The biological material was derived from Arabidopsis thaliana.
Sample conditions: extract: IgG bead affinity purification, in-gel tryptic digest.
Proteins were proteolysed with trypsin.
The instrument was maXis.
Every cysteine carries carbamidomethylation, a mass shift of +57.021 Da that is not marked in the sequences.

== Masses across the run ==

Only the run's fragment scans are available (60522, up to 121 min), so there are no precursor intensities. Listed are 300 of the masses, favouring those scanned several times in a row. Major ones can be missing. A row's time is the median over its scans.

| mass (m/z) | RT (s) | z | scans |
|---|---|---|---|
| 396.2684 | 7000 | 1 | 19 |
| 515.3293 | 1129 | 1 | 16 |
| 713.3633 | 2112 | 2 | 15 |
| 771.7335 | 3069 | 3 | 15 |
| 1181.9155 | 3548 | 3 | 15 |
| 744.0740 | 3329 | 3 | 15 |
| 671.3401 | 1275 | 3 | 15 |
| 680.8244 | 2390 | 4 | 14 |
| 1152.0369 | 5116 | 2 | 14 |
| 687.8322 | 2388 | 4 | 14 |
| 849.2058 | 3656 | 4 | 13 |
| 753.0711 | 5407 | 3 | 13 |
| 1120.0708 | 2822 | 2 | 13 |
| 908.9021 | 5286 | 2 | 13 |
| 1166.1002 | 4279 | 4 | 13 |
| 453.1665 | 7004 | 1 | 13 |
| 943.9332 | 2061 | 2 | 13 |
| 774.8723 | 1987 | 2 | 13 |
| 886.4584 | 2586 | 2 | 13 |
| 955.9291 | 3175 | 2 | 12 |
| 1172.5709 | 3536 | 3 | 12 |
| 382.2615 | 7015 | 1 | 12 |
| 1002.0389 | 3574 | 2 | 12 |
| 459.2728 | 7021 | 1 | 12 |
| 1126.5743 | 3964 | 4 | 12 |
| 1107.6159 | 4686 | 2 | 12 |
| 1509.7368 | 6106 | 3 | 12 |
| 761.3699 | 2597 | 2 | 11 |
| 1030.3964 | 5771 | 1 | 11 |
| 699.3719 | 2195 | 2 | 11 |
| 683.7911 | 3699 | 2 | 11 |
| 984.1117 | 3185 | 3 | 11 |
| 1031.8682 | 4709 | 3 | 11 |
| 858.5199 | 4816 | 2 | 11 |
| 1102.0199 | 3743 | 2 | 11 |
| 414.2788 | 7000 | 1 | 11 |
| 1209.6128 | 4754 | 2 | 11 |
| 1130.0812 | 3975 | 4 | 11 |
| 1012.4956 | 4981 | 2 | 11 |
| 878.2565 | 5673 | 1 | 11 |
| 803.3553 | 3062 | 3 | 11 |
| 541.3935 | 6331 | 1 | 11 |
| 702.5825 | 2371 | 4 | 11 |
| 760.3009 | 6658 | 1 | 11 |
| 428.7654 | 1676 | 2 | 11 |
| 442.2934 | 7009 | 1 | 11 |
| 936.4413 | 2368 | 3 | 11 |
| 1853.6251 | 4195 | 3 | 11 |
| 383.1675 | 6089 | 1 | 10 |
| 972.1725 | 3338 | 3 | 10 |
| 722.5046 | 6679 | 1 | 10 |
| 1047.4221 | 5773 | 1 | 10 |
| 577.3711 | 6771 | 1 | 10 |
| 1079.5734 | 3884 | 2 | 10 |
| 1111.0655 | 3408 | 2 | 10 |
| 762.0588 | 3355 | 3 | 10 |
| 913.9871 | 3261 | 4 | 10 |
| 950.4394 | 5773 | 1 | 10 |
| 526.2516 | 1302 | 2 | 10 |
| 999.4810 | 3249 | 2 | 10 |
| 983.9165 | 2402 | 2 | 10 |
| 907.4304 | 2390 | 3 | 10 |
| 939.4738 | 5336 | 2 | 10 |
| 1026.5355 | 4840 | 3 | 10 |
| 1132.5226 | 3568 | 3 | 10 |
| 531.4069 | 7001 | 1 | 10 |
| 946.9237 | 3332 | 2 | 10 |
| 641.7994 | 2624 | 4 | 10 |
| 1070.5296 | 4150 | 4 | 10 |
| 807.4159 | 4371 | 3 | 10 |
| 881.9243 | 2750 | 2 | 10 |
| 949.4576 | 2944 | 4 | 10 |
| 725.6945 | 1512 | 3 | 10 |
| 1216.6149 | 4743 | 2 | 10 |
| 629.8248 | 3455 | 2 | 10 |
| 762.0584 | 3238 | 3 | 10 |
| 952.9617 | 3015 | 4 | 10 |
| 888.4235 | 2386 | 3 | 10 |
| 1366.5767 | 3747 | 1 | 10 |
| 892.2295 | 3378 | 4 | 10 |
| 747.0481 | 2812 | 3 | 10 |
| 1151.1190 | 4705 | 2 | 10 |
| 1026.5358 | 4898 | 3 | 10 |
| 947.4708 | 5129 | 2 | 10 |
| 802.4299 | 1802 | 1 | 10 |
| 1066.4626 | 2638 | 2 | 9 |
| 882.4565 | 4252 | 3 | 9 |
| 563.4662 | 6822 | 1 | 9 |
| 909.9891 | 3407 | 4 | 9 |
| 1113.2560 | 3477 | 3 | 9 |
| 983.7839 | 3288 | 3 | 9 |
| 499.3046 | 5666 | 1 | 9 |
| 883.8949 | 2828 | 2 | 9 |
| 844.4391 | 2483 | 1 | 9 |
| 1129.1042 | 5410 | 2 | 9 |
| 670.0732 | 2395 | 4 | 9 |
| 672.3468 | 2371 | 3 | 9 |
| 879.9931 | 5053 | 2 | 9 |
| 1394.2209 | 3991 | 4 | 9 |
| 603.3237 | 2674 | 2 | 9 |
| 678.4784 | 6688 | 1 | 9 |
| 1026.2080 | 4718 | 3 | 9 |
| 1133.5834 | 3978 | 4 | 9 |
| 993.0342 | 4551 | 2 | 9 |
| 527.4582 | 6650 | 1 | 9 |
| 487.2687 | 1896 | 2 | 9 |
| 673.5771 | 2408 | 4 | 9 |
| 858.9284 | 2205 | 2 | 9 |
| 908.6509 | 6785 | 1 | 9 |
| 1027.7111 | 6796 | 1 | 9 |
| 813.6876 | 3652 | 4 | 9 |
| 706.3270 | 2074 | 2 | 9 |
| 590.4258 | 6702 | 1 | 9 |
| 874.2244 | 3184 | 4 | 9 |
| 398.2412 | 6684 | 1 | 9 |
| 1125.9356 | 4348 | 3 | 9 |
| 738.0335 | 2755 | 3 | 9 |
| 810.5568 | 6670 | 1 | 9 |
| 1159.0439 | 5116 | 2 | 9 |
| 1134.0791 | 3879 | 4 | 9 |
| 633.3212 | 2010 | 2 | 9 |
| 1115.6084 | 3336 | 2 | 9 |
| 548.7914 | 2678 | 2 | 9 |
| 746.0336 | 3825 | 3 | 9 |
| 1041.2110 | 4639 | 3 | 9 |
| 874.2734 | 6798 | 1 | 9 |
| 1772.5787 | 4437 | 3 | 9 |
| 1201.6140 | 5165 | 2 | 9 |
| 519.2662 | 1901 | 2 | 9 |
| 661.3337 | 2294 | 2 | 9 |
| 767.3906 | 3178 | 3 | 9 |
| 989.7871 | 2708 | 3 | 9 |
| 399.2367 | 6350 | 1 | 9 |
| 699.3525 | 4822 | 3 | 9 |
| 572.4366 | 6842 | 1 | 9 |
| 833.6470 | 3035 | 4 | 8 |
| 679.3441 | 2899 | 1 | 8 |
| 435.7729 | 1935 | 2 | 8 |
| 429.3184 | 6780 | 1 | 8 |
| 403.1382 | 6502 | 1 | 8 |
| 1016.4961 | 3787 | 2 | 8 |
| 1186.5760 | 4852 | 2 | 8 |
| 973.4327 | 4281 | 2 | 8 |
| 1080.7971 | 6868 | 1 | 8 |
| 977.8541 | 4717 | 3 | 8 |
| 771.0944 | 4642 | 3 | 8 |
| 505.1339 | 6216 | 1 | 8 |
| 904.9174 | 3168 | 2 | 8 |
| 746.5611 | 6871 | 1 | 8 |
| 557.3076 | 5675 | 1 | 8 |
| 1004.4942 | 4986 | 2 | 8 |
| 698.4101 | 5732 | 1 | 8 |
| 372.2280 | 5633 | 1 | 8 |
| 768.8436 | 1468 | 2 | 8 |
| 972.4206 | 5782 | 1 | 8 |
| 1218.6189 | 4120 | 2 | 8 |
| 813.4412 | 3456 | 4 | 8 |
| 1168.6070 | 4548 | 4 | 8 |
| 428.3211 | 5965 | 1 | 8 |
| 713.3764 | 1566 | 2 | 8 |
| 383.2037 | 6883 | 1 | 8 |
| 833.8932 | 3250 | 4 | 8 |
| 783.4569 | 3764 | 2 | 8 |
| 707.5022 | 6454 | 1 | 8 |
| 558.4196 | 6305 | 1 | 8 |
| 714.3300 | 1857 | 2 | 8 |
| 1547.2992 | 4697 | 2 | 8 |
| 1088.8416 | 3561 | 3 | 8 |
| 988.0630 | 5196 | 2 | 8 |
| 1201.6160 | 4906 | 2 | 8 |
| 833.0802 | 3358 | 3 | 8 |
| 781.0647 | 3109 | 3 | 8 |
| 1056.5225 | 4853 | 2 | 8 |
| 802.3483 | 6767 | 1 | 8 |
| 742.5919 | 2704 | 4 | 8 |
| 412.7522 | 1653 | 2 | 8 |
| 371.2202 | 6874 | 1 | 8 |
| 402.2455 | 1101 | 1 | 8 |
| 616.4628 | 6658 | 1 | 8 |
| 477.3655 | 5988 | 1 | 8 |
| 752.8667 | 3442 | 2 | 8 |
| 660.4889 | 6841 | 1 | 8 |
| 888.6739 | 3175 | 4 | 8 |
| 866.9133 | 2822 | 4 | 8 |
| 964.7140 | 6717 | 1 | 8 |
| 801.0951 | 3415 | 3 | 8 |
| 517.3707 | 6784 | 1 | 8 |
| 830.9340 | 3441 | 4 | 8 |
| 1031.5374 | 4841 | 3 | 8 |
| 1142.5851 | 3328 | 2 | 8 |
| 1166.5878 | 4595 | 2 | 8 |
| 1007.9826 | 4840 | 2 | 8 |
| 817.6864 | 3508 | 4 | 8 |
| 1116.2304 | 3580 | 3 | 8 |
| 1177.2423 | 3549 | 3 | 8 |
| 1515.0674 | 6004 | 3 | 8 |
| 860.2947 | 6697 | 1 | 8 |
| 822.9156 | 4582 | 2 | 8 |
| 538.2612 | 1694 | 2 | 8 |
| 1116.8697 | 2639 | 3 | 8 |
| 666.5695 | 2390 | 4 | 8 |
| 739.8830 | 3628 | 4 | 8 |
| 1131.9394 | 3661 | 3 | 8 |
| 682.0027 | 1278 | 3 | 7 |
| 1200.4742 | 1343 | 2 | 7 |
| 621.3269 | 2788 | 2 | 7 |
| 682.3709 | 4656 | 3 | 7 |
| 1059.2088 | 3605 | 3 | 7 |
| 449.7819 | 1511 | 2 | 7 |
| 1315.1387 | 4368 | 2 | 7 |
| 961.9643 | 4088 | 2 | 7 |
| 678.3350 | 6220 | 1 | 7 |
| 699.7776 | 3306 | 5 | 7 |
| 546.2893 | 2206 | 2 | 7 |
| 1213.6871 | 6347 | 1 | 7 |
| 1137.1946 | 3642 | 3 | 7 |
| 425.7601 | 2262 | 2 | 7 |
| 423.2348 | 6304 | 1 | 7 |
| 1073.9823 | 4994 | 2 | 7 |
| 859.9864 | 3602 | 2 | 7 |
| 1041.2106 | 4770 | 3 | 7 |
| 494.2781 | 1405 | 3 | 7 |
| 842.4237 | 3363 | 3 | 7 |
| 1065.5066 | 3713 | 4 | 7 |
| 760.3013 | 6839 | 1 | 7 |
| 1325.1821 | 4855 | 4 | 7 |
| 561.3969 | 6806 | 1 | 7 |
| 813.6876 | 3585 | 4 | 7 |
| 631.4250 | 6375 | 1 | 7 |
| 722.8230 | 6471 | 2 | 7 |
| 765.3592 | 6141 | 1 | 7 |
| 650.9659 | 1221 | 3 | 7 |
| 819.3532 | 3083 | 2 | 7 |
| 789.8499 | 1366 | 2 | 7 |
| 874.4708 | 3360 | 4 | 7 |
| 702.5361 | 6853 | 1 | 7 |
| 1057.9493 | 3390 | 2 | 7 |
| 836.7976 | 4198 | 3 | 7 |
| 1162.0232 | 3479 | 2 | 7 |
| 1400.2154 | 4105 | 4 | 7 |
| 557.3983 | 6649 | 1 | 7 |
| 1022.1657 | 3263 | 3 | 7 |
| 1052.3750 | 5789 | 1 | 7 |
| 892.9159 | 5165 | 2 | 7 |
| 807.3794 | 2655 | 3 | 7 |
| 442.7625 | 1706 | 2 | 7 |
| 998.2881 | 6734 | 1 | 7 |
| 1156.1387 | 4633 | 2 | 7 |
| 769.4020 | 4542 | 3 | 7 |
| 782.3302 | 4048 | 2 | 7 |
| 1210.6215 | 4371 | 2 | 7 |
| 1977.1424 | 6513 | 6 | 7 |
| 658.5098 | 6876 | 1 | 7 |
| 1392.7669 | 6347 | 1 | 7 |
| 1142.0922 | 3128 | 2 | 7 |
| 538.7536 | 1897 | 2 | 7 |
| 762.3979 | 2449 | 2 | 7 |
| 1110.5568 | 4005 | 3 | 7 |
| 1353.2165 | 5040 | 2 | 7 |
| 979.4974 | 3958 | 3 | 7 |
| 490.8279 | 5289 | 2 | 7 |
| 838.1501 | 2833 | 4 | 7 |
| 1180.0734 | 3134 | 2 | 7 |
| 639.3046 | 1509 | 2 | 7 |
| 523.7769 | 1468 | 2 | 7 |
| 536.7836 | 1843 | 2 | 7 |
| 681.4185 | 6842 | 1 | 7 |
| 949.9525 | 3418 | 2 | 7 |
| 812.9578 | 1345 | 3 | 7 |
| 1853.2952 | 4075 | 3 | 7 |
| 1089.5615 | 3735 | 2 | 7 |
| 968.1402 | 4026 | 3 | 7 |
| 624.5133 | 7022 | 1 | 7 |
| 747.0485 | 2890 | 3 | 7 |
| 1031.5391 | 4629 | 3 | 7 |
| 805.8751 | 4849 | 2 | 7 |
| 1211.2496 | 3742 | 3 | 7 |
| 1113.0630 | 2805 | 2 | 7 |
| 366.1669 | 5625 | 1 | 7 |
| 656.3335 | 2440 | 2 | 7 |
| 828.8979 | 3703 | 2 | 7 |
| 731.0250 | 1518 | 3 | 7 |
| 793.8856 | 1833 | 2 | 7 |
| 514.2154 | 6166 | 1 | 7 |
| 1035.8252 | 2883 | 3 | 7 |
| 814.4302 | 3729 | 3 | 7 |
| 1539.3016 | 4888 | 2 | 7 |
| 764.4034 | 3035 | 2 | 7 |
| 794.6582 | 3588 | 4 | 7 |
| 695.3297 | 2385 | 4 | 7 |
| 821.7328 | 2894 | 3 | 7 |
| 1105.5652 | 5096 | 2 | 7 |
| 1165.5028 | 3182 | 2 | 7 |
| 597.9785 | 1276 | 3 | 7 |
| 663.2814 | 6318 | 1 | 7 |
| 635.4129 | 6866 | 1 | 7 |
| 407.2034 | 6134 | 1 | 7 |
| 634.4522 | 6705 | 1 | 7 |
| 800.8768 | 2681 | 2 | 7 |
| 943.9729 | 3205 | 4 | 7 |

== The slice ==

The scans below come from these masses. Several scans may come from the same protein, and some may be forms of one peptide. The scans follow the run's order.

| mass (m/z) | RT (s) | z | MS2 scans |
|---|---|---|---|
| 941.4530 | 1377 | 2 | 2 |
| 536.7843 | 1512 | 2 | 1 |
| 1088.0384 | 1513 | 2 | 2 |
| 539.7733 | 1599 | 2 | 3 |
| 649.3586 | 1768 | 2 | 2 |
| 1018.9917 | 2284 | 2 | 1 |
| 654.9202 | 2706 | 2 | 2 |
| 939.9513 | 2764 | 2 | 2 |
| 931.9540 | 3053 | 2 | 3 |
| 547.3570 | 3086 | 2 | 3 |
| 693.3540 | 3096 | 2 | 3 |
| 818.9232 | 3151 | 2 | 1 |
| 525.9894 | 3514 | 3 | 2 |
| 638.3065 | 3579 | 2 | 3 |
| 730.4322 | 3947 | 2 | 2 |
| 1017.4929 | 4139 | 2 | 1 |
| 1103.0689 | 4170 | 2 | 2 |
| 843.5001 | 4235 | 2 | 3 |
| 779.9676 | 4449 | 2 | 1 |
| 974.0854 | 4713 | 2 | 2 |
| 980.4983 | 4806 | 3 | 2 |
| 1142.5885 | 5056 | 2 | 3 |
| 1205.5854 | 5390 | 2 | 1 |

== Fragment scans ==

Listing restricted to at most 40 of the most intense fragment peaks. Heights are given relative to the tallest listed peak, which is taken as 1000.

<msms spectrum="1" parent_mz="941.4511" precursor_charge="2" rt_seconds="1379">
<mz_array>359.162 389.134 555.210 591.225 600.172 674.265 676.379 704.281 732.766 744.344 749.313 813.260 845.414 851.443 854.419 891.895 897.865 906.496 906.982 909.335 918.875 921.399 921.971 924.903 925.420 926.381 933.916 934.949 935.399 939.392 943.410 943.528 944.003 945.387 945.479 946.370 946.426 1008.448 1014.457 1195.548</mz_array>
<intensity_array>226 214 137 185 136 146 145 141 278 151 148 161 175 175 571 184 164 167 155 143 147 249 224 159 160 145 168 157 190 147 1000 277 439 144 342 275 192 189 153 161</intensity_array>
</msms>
Annotated peaks: y9 (851.44); y19²⁺ (854.42); b4 (359.16); y19-H2O²⁺ (845.41)
Best candidate: SSPSPSTSSAAASSTAVASTK (0.60)
Source protein: Kinesin-like protein KIN-7C, mitochondrial (KIN7C, Q8W5R6), if the peptide is right

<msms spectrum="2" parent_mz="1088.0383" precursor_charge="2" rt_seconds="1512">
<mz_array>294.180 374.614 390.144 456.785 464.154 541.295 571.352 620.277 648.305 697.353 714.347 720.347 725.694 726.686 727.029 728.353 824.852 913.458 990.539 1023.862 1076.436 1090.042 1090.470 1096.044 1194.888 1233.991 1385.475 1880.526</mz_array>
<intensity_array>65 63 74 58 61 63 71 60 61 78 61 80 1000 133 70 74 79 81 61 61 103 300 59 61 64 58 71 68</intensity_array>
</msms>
Annotated peaks: no assignments
Best candidate: not identified

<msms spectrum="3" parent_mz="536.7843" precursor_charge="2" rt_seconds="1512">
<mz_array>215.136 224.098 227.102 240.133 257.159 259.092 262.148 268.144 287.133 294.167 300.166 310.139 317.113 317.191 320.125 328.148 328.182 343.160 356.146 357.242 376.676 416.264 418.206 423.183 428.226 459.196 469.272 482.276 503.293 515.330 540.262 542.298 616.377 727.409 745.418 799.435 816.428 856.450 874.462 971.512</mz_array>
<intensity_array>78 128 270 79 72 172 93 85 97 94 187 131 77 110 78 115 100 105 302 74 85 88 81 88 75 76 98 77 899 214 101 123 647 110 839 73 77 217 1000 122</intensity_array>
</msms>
Annotated peaks: y3 +AAR (317.19); y4 +V (416.26); y5 +S (503.29); y6 +I (616.38); y7 +E (745.42); y8 +E (874.46); y9 +P (971.51); b3 +TPE (328.15); y3-NH3 (300.17); y7-H2O (727.41); y8-H2O (856.45); b3-H2O (310.14); PE internal (227.10); EE internal (259.09); PEE internal (356.15)
Best candidate: TPEEISVAAR (0.99)
Source protein: Exportin-T (PSD, Q7PC79)

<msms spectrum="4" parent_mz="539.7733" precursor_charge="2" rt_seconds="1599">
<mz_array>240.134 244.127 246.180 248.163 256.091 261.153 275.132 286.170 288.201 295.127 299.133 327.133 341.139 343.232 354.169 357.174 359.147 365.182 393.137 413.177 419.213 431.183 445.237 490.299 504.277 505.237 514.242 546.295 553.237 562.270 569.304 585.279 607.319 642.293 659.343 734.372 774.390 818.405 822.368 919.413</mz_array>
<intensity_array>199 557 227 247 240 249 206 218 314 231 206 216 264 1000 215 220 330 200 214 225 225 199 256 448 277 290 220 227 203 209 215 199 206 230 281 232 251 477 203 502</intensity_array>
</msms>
Annotated peaks: y2 +VK (246.18); y3 +P (343.23); y4 +F (490.30); y6 +ED (734.37); b3-H2O (240.13)
Best candidate: VASSEDFPVK (0.90)
Source protein: Exportin-T (PSD, Q7PC79)

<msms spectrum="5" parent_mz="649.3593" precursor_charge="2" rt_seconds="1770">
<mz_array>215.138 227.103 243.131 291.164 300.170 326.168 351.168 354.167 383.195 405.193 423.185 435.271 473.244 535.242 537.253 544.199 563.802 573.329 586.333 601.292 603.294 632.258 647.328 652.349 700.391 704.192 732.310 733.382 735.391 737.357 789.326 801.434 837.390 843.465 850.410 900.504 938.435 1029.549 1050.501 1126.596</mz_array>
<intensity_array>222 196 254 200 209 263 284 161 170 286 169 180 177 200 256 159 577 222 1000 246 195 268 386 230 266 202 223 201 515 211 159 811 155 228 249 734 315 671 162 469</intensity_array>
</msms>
Annotated peaks: y3 +FIR (435.27); y5 +QH (700.39); y6 +T (801.43); y7 +V (900.50); y8 +E (1029.55); y9 +P (1126.60); y9²⁺ (563.80); PEV internal (326.17)
Best candidate: VAPEVTQHFIR at M+1 (0.99)
Source protein: Exportin-T (PSD, Q7PC79)

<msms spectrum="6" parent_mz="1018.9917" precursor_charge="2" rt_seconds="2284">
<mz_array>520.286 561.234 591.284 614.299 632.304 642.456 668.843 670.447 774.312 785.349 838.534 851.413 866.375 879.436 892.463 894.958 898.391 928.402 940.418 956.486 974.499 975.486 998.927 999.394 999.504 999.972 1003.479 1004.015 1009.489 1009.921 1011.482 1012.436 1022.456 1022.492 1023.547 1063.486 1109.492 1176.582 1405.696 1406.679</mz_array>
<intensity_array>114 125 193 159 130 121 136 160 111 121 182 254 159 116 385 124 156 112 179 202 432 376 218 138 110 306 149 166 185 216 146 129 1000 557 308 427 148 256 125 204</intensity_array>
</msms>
Annotated peaks: y10 (1063.49); y11 +L (1176.58); y13 +TQ (1405.70); b7 (632.30); b10 +TQL (974.50); b7-H2O (614.30); b10-H2O (956.49)
Best candidate: GSALGM(ox)VTQLPSNDETSVSK (0.60)
Source protein: ATP-dependent zinc metalloprotease FTSH 11, chloroplastic/mitochondrial (FTSH11, Q9FGM0), if the peptide is right

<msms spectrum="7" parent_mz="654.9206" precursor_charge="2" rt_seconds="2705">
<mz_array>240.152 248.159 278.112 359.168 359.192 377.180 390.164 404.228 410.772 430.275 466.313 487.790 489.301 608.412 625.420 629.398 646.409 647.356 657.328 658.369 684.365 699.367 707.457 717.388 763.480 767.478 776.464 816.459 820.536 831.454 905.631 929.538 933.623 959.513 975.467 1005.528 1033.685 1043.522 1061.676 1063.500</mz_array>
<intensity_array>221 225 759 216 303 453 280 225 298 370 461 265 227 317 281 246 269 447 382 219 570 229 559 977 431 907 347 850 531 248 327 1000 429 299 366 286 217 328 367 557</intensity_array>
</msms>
Annotated peaks: y2 +TK (248.16); y4 +LQ (489.30); b4 (466.31); b6 +LQ (707.46); b7 +L (820.54); b7²⁺ (410.77); b8 +L (933.62); b9 +Q (1061.68); y3-NH3 (359.19); a8 (905.63); a9 (1033.69); p-NH3²⁺ (646.41)
Best candidate: RPLVLQLLQTK (0.99)
Source protein: Dynamin-related protein 3A (DRP3A, Q8S944)
Probable second peptide in the scan: YNVLVATDVVGR (2+), giving b2 (278.11); b3 (377.18); y4 (430.28); y7 (717.39); y8 (816.46); y9 (929.54)

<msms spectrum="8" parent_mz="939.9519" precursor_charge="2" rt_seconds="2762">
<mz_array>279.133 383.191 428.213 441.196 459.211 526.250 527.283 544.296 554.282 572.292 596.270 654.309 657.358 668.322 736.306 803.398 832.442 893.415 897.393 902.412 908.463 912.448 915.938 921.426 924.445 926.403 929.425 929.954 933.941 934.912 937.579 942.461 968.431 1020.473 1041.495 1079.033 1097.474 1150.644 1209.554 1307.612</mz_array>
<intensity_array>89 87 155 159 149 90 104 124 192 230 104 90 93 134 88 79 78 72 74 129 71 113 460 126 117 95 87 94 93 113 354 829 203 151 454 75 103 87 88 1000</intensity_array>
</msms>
Annotated peaks: y6 (596.27); y9 +DSV (897.39); y10 +A (968.43); y11 +E (1097.47); y13 +PL (1307.61); y13²⁺ (654.31); b4 (459.21); b5 +L (572.29); b4-H2O (441.20); b5-H2O (554.28); a5 (544.30); PLEAD internal (526.25)
Best candidate: TLDELPLEADSVSAGM(ox)SK (0.90)
Source protein: Dynamin-related protein 3A (DRP3A, Q8S944)

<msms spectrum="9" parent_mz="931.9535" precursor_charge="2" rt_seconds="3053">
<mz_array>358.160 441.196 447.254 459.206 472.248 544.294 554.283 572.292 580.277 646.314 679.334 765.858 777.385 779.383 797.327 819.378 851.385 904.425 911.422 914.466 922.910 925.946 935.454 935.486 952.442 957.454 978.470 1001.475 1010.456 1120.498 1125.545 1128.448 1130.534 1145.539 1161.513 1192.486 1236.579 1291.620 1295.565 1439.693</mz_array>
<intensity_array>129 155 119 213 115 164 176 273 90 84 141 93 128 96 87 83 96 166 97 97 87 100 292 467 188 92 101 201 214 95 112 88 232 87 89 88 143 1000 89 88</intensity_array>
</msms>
Relative to scan 8, the neutral mass is about 16.00 Da lighter. The peaks in common include that scan's b4 and b5. Moved by the same mass, divided by the ion's charge: scan 8's y6 to 580.28, y10 to 952.44, y13 to 1291.62, y13²⁺ to 646.31.
Annotated peaks: y6 (580.28); y10 (952.44); y13 +PLE (1291.62); y13²⁺ (646.31); b4 (459.21); b5 +L (572.29); b4-H2O (441.20); b5-H2O (554.28); a5 (544.29); LDE internal (358.16)
Best candidate: TLDELPLEADSVSAGMSK (0.90)
Source protein: Dynamin-related protein 3A (DRP3A, Q8S944)

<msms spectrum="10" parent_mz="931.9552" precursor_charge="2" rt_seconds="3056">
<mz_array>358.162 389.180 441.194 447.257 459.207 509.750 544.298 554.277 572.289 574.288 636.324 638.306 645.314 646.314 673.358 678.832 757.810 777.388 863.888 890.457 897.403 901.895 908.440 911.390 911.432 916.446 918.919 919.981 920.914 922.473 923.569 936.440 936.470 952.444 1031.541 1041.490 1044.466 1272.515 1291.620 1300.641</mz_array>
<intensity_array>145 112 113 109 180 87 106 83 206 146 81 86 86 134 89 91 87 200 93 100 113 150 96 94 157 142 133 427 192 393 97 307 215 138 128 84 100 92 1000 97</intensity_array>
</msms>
The same precursor as scan 9 and at about the same time. Shared peaks include that scan's b4, b5, y10, y13 and y13²⁺.
Annotated peaks: y10 (952.44); y13 +PLE (1291.62); y13²⁺ (646.31); b4 (459.21); b5 +L (572.29); b4-H2O (441.19); b5-H2O (554.28); a5 (544.30); LDE internal (358.16)
Best candidate: TLDELPLEADSVSAGMSK (0.60)
Source protein: Dynamin-related protein 3A (DRP3A, Q8S944), if the peptide is right

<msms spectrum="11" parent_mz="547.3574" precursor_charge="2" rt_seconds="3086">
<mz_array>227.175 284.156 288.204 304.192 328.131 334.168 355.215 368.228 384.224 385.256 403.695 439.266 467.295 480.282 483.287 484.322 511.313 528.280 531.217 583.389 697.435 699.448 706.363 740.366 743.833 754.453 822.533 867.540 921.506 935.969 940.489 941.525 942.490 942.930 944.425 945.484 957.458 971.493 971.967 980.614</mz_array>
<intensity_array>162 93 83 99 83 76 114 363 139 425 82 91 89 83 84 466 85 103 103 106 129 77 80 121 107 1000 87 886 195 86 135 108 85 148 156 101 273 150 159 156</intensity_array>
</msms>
Annotated peaks: y2 +LR (288.20); y3 +P (385.26); y4 +V (484.32); y5 +V (583.39); y6 +N (697.44); y7 +G (754.45); y8 +L (867.54); y9 +L (980.61); b2 +LL (227.18); y3-NH3 (368.23); y4-NH3 (467.30); LGNV internal (384.22)
Best candidate: LLLGNVVPLR (0.99)
Source protein: Dynamin-related protein 3A (DRP3A, Q8S944)

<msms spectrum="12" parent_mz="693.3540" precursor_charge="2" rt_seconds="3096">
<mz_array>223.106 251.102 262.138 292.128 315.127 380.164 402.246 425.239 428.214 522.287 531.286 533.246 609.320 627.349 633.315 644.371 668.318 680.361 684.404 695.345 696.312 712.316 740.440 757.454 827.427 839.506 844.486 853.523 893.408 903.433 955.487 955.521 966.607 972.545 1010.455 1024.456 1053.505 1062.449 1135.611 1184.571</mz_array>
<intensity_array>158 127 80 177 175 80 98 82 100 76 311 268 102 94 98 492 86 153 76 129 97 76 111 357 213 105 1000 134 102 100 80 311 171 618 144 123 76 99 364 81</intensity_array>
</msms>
Annotated peaks: y3 +NLR (402.25); y4 +E (531.29); y5 +I (644.37); y6 +L (757.45); y7 +S (844.49); y8 +Q (972.55); y9 +Y (1135.61); b2 +SY (251.10); y5-NH3 (627.35); y8-NH3 (955.52); a2 (223.11); YQ internal (292.13)
Best candidate: SYYQSLIENLR (0.99)
Source protein: Exportin-T (PSD, Q7PC79)

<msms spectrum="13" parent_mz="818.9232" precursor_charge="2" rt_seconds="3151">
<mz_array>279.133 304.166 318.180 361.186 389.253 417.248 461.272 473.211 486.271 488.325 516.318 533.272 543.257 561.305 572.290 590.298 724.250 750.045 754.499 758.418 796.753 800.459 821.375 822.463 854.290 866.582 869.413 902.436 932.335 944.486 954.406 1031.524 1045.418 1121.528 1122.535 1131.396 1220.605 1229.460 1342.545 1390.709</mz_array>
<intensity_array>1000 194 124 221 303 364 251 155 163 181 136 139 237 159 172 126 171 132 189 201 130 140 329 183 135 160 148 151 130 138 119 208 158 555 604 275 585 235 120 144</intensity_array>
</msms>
Annotated peaks: y11 (1121.53); y12 +V (1220.61); y14 +GL (1390.71); b3 +VFG (304.17); b4 +L (417.25); b5 +V (516.32); a4 (389.25); a5 (488.33); FGL internal (318.18); y11 iso1 (1122.54)
Best candidate: VFGLVSGDVDSDLVSK (0.90)
Source protein: Exportin-T (PSD, Q7PC79)

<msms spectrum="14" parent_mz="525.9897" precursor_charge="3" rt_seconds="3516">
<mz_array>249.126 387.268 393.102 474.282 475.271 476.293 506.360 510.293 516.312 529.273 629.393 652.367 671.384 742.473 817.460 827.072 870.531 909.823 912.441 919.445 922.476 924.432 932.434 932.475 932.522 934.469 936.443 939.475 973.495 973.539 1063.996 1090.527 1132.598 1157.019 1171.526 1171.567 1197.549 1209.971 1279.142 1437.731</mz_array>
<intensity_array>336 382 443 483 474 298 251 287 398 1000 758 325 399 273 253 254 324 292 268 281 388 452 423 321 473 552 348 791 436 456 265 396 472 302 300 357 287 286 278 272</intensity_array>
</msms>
Annotated peaks: y3 +VIR (387.27); y4 +E (516.31); y5 +L (629.39); y6 +I (742.47); y7 +Q (870.53); b8²⁺ (474.28)
Best candidate: QLLHITQILEVIR (0.90)
Source protein: Exportin-T (PSD, Q7PC79)

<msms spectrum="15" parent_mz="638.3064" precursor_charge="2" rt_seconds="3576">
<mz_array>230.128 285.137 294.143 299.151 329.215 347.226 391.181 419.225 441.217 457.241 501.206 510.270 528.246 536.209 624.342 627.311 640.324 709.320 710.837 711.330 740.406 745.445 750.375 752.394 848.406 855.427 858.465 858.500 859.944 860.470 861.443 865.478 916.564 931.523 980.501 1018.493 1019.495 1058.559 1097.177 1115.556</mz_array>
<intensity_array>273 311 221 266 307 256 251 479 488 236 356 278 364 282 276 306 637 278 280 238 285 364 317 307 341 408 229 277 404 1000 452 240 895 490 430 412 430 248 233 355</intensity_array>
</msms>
Annotated peaks: y3 +MYK (441.22); y4 +S (528.25); y5 +V (627.31); y6 +I (740.41); y7 +D (855.43); y8 +Y (1018.49); b4 (536.21); a2 (230.13); y8 iso1 (1019.50)
Best candidate: AWYDIVSMYK (0.99)
Source protein: Exportin-T (PSD, Q7PC79)

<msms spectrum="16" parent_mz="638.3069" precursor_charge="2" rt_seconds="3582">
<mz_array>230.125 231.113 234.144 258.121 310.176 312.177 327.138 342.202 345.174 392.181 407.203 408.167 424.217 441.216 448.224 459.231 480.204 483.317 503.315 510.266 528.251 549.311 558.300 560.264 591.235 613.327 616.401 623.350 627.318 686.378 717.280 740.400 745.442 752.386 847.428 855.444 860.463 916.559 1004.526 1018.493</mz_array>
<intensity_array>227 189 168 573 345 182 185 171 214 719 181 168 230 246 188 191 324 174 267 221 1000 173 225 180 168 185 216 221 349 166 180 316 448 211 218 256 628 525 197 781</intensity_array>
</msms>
Same precursor as scan 15 and at about the same time. The peaks in common include that scan's y3, y4, y5, y6 and y8.
Annotated peaks: y2 +YK (310.18); y3 +M (441.22); y4 +S (528.25); y5 +V (627.32); y6 +I (740.40); y8 +YD (1018.49); b2 +AW (258.12); a2 (230.13); YDI internal (392.18)
Best candidate: AWYDIVSMYK (0.99)
Source protein: Exportin-T (PSD, Q7PC79)

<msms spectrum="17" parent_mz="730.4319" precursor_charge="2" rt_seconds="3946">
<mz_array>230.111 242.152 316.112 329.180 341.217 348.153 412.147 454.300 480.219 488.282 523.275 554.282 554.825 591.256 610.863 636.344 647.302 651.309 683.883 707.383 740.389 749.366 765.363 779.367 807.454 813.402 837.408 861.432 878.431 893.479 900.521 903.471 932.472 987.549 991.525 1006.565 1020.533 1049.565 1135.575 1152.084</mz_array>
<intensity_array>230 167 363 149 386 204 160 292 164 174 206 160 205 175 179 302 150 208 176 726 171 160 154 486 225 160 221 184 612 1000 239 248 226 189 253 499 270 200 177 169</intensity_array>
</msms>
Annotated peaks: y6 (636.34); y7 +A (707.38); y9 +SV (893.48); y10 +L (1006.57); b3 +VIQ (341.22); b4 +L (454.30)
Best candidate: VIQLLSVAGGFLSR (0.90)
Source protein: Protein kinase domain-containing protein (At3g24190, A0A384KHA5)

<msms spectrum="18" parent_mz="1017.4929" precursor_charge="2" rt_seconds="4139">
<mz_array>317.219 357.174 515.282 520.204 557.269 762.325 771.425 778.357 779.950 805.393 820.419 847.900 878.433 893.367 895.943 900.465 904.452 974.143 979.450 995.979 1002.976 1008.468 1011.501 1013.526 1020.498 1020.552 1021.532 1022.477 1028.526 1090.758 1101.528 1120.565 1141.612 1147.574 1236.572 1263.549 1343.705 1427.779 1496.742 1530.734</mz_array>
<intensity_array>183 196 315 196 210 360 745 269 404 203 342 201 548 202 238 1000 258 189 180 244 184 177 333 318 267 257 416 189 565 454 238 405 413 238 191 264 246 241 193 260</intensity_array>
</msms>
Annotated peaks: y3 +AVK (317.22); y7 (771.43); y8 +E (900.47); y9 +Q (1028.53); y10 +L (1141.61); y13 +EEM (1530.73); y15²⁺ +LF (895.94); b3 +ENL (357.17); b6 +FEE (762.33); b7 +M (893.37); b10 +LQE (1263.55); y9-NH3 (1011.50); p-H2O²⁺ (1008.47)
Best candidate: ENLFEEMLQEPDEIAVK (0.99)
Source protein: Dynamin-related protein 3A (DRP3A, Q8S944)

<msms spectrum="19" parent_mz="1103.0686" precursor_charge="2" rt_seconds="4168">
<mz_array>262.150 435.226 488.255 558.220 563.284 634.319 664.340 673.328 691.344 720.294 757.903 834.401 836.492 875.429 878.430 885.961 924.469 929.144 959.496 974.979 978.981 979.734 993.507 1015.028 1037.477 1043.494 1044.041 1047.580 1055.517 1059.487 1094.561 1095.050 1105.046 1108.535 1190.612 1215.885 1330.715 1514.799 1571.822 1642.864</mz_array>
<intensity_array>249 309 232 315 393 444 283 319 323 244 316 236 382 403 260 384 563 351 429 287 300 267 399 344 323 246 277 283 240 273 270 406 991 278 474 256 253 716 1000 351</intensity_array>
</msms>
Annotated peaks: y10 (1047.58); y12 +PW (1330.72); y14 +PS (1514.80); y14²⁺ (757.90); y15 +G (1571.82); y16 +A (1642.86); y17²⁺ +Q (885.96); y18²⁺ +F (959.50); b4 (435.23); b5 +Q (563.28); b6 +A (634.32); b7 +G (691.34); b9 +PS (875.43); b7-H2O (673.33); p-NH3²⁺ (1094.56)
Best candidate: SSIFQAGPSPWAIENFALAAK (0.90)
Source protein: Vacuolar membrane protease (At5g20655, Q0WVZ7)

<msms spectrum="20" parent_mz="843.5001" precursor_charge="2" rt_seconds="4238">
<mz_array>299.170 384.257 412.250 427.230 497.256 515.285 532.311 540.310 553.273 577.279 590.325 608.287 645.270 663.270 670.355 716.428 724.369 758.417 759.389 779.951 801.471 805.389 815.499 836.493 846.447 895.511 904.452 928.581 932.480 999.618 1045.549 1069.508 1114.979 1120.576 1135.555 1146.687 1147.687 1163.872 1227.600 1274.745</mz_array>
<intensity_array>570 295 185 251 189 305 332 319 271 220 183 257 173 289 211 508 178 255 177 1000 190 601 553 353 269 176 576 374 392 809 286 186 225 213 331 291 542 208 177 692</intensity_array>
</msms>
Annotated peaks: y5 (532.31); y7 +AI (716.43); y8 +V (815.50); y9 +I (928.58); y10 +A (999.62); y11 +F (1146.69); y12 +Q (1274.75); b3 +IAN (299.17); b4 +I (412.25); b5 +Q (540.31); b7 +FA (758.42); y5-NH3 (515.29); b6-NH3 (670.36); a4 (384.26); ANIQ internal (427.23)
Best candidate: IANIQFAIVAINALSK (0.99)
Source protein: Exportin-T (PSD, Q7PC79)

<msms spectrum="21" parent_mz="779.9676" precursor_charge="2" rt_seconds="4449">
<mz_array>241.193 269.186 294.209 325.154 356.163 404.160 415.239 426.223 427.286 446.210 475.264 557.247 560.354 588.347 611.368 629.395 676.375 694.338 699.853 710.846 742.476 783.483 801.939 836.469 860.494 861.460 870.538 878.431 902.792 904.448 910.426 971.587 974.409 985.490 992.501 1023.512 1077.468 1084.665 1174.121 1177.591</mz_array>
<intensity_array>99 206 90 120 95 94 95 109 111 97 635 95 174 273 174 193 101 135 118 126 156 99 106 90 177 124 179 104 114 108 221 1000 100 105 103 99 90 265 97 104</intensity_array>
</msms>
Against scan 14, the neutral mass is about 17.03 Da lighter. Shared peaks include scan 14's y5, y6 and y7.
Annotated peaks: y5 (629.40); y6 +I (742.48); y7 +Q (870.54); y8 +T (971.59); y9 +I (1084.67); y10²⁺ +H (611.37); b4 (475.26); b5 +I (588.35); a5 (560.35)
Best candidate: (pyro)-QLLHITQILEVIR (0.99)
Source protein: Exportin-T (PSD, Q7PC79)

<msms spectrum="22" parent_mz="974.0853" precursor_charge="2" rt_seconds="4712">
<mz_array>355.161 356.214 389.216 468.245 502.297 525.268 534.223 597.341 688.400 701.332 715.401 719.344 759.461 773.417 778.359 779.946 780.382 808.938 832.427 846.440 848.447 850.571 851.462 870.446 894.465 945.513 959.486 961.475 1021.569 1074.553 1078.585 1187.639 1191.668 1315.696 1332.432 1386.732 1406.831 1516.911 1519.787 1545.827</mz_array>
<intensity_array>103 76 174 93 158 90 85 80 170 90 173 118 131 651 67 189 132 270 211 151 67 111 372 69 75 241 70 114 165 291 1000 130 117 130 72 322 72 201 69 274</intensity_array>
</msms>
Annotated peaks: y8 (850.57); y15 (1516.91)
Best candidate: LGFIPDGVNLAPILPVLAK (0.60)
Source protein: Protein kinase domain-containing protein (At3g24190, A0A384KHA5), if the peptide is right

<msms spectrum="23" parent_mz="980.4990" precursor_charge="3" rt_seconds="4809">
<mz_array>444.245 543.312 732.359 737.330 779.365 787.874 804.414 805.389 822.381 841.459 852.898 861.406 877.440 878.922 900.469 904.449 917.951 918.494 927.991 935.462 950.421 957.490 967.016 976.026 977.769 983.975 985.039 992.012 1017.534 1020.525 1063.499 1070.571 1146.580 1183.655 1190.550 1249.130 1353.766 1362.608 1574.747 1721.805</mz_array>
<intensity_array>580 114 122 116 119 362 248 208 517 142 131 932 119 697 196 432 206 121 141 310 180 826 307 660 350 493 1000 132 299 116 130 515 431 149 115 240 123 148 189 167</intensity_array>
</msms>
Annotated peaks: y4 (444.25); y5 +V (543.31); y8 +LED (900.47); y9 +G (957.49); y10 +I (1070.57); y11 +I (1183.66); y13 +GI (1353.77); b14²⁺ (737.33); b16²⁺ +IG (822.38); b17²⁺ +I (878.92); b18²⁺ +I (935.46); b19²⁺ +I (992.01); b20²⁺ +G (1020.53)
Best candidate: ELSGTEDGSHIFEAIGIIIGLEDVPAEK (0.90)
Source protein: a variant or close relative of Exportin-T (PSD, Q7PC79)

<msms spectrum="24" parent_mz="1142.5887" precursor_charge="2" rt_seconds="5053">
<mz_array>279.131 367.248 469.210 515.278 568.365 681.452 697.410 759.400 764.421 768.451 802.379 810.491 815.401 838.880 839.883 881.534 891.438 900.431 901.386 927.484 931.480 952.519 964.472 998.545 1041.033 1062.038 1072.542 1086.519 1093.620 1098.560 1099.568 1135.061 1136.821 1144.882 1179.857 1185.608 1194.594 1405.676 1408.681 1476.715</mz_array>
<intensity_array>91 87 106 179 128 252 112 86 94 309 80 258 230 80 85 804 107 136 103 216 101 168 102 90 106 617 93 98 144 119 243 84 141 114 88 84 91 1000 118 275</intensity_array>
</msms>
Annotated peaks: y6 (815.40); y9 +PSV (1098.56); b10 (1072.54); b11 +L (1185.61); y9 iso1 (1099.57)
Best candidate: AVSMDLLNEVLPSVFYVMQK at M+1 (0.35)
Source protein: Exportin-T (PSD, Q7PC79), if the peptide is right

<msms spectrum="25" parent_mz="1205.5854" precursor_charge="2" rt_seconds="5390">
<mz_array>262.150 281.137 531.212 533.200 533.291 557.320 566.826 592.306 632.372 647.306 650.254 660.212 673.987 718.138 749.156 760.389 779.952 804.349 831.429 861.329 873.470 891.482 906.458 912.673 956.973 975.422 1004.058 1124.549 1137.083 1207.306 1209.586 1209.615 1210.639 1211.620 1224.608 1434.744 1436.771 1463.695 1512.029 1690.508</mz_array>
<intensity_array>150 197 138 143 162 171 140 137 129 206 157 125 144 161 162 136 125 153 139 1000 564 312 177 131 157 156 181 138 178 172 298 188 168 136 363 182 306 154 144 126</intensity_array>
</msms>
Annotated peaks: y5 (533.29); y6 +V (632.37); y12 (1224.61); y14 +VI (1436.77); b4 (533.20); b7 +EQA (861.33)
Best candidate: (ac)-M(ox)DDLEQAIVISFETGAVDSALK (0.90)
Source protein: Exportin-T (PSD, Q7PC79)

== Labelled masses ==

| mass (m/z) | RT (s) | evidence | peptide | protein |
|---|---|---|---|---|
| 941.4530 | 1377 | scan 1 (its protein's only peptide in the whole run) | SSPSPSTSSAAASSTAVASTK (uncertain) | KIN7C, if the peptide is right (rests on one peptide) |
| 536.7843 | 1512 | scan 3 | TPEEISVAAR | PSD |
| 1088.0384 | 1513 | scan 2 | unknown | - |
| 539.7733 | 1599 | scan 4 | VASSEDFPVK | PSD |
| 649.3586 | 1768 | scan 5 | VAPEVTQHFIR at M+1 | PSD |
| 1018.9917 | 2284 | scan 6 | GSALGM(ox)VTQLPSNDETSVSK (uncertain) | FTSH11, if the peptide is right |
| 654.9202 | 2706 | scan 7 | RPLVLQLLQTK | DRP3A |
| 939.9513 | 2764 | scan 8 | TLDELPLEADSVSAGM(ox)SK | DRP3A |
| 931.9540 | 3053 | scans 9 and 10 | TLDELPLEADSVSAGMSK | DRP3A |
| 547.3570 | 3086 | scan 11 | LLLGNVVPLR | DRP3A |
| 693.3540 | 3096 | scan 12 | SYYQSLIENLR | PSD |
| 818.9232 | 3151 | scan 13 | VFGLVSGDVDSDLVSK | PSD |
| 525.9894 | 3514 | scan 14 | QLLHITQILEVIR | PSD |
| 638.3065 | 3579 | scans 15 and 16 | AWYDIVSMYK | PSD |
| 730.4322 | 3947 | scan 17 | VIQLLSVAGGFLSR | Protein kinase domain-containing protein (A0A384KHA5) |
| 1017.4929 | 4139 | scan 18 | ENLFEEMLQEPDEIAVK | DRP3A |
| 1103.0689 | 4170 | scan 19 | SSIFQAGPSPWAIENFALAAK | Vacuolar membrane protease (Q0WVZ7) |
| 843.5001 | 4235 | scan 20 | IANIQFAIVAINALSK | PSD |
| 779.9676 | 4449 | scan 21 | (pyro)-QLLHITQILEVIR | PSD |
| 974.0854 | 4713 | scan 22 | LGFIPDGVNLAPILPVLAK (uncertain) | Protein kinase domain-containing protein (A0A384KHA5), if the peptide is right |
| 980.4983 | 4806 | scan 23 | ELSGTEDGSHIFEAIGIIIGLEDVPAEK | a variant or close relative of PSD |
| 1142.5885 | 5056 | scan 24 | AVSMDLLNEVLPSVFYVMQK at M+1 (only a guess) | PSD, if the peptide is right |
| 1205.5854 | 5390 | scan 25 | (ac)-M(ox)DDLEQAIVISFETGAVDSALK | PSD |

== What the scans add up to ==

- Scans 3, 4, 5, 12, 13, 14, 15, 16, 20, 21, 23 and 25: 10 peptides of Exportin-T (PSD, Q7PC79) or of its close relatives. Scan 24 may belong here too.
- Scans 7, 8, 9, 11 and 18: 4 peptides of Dynamin-related protein 3A (DRP3A, Q8S944). These scans cover residues 95-105, 255-264, 719-735 and 752-769 of its 808 residues. Scan 10 may belong here too.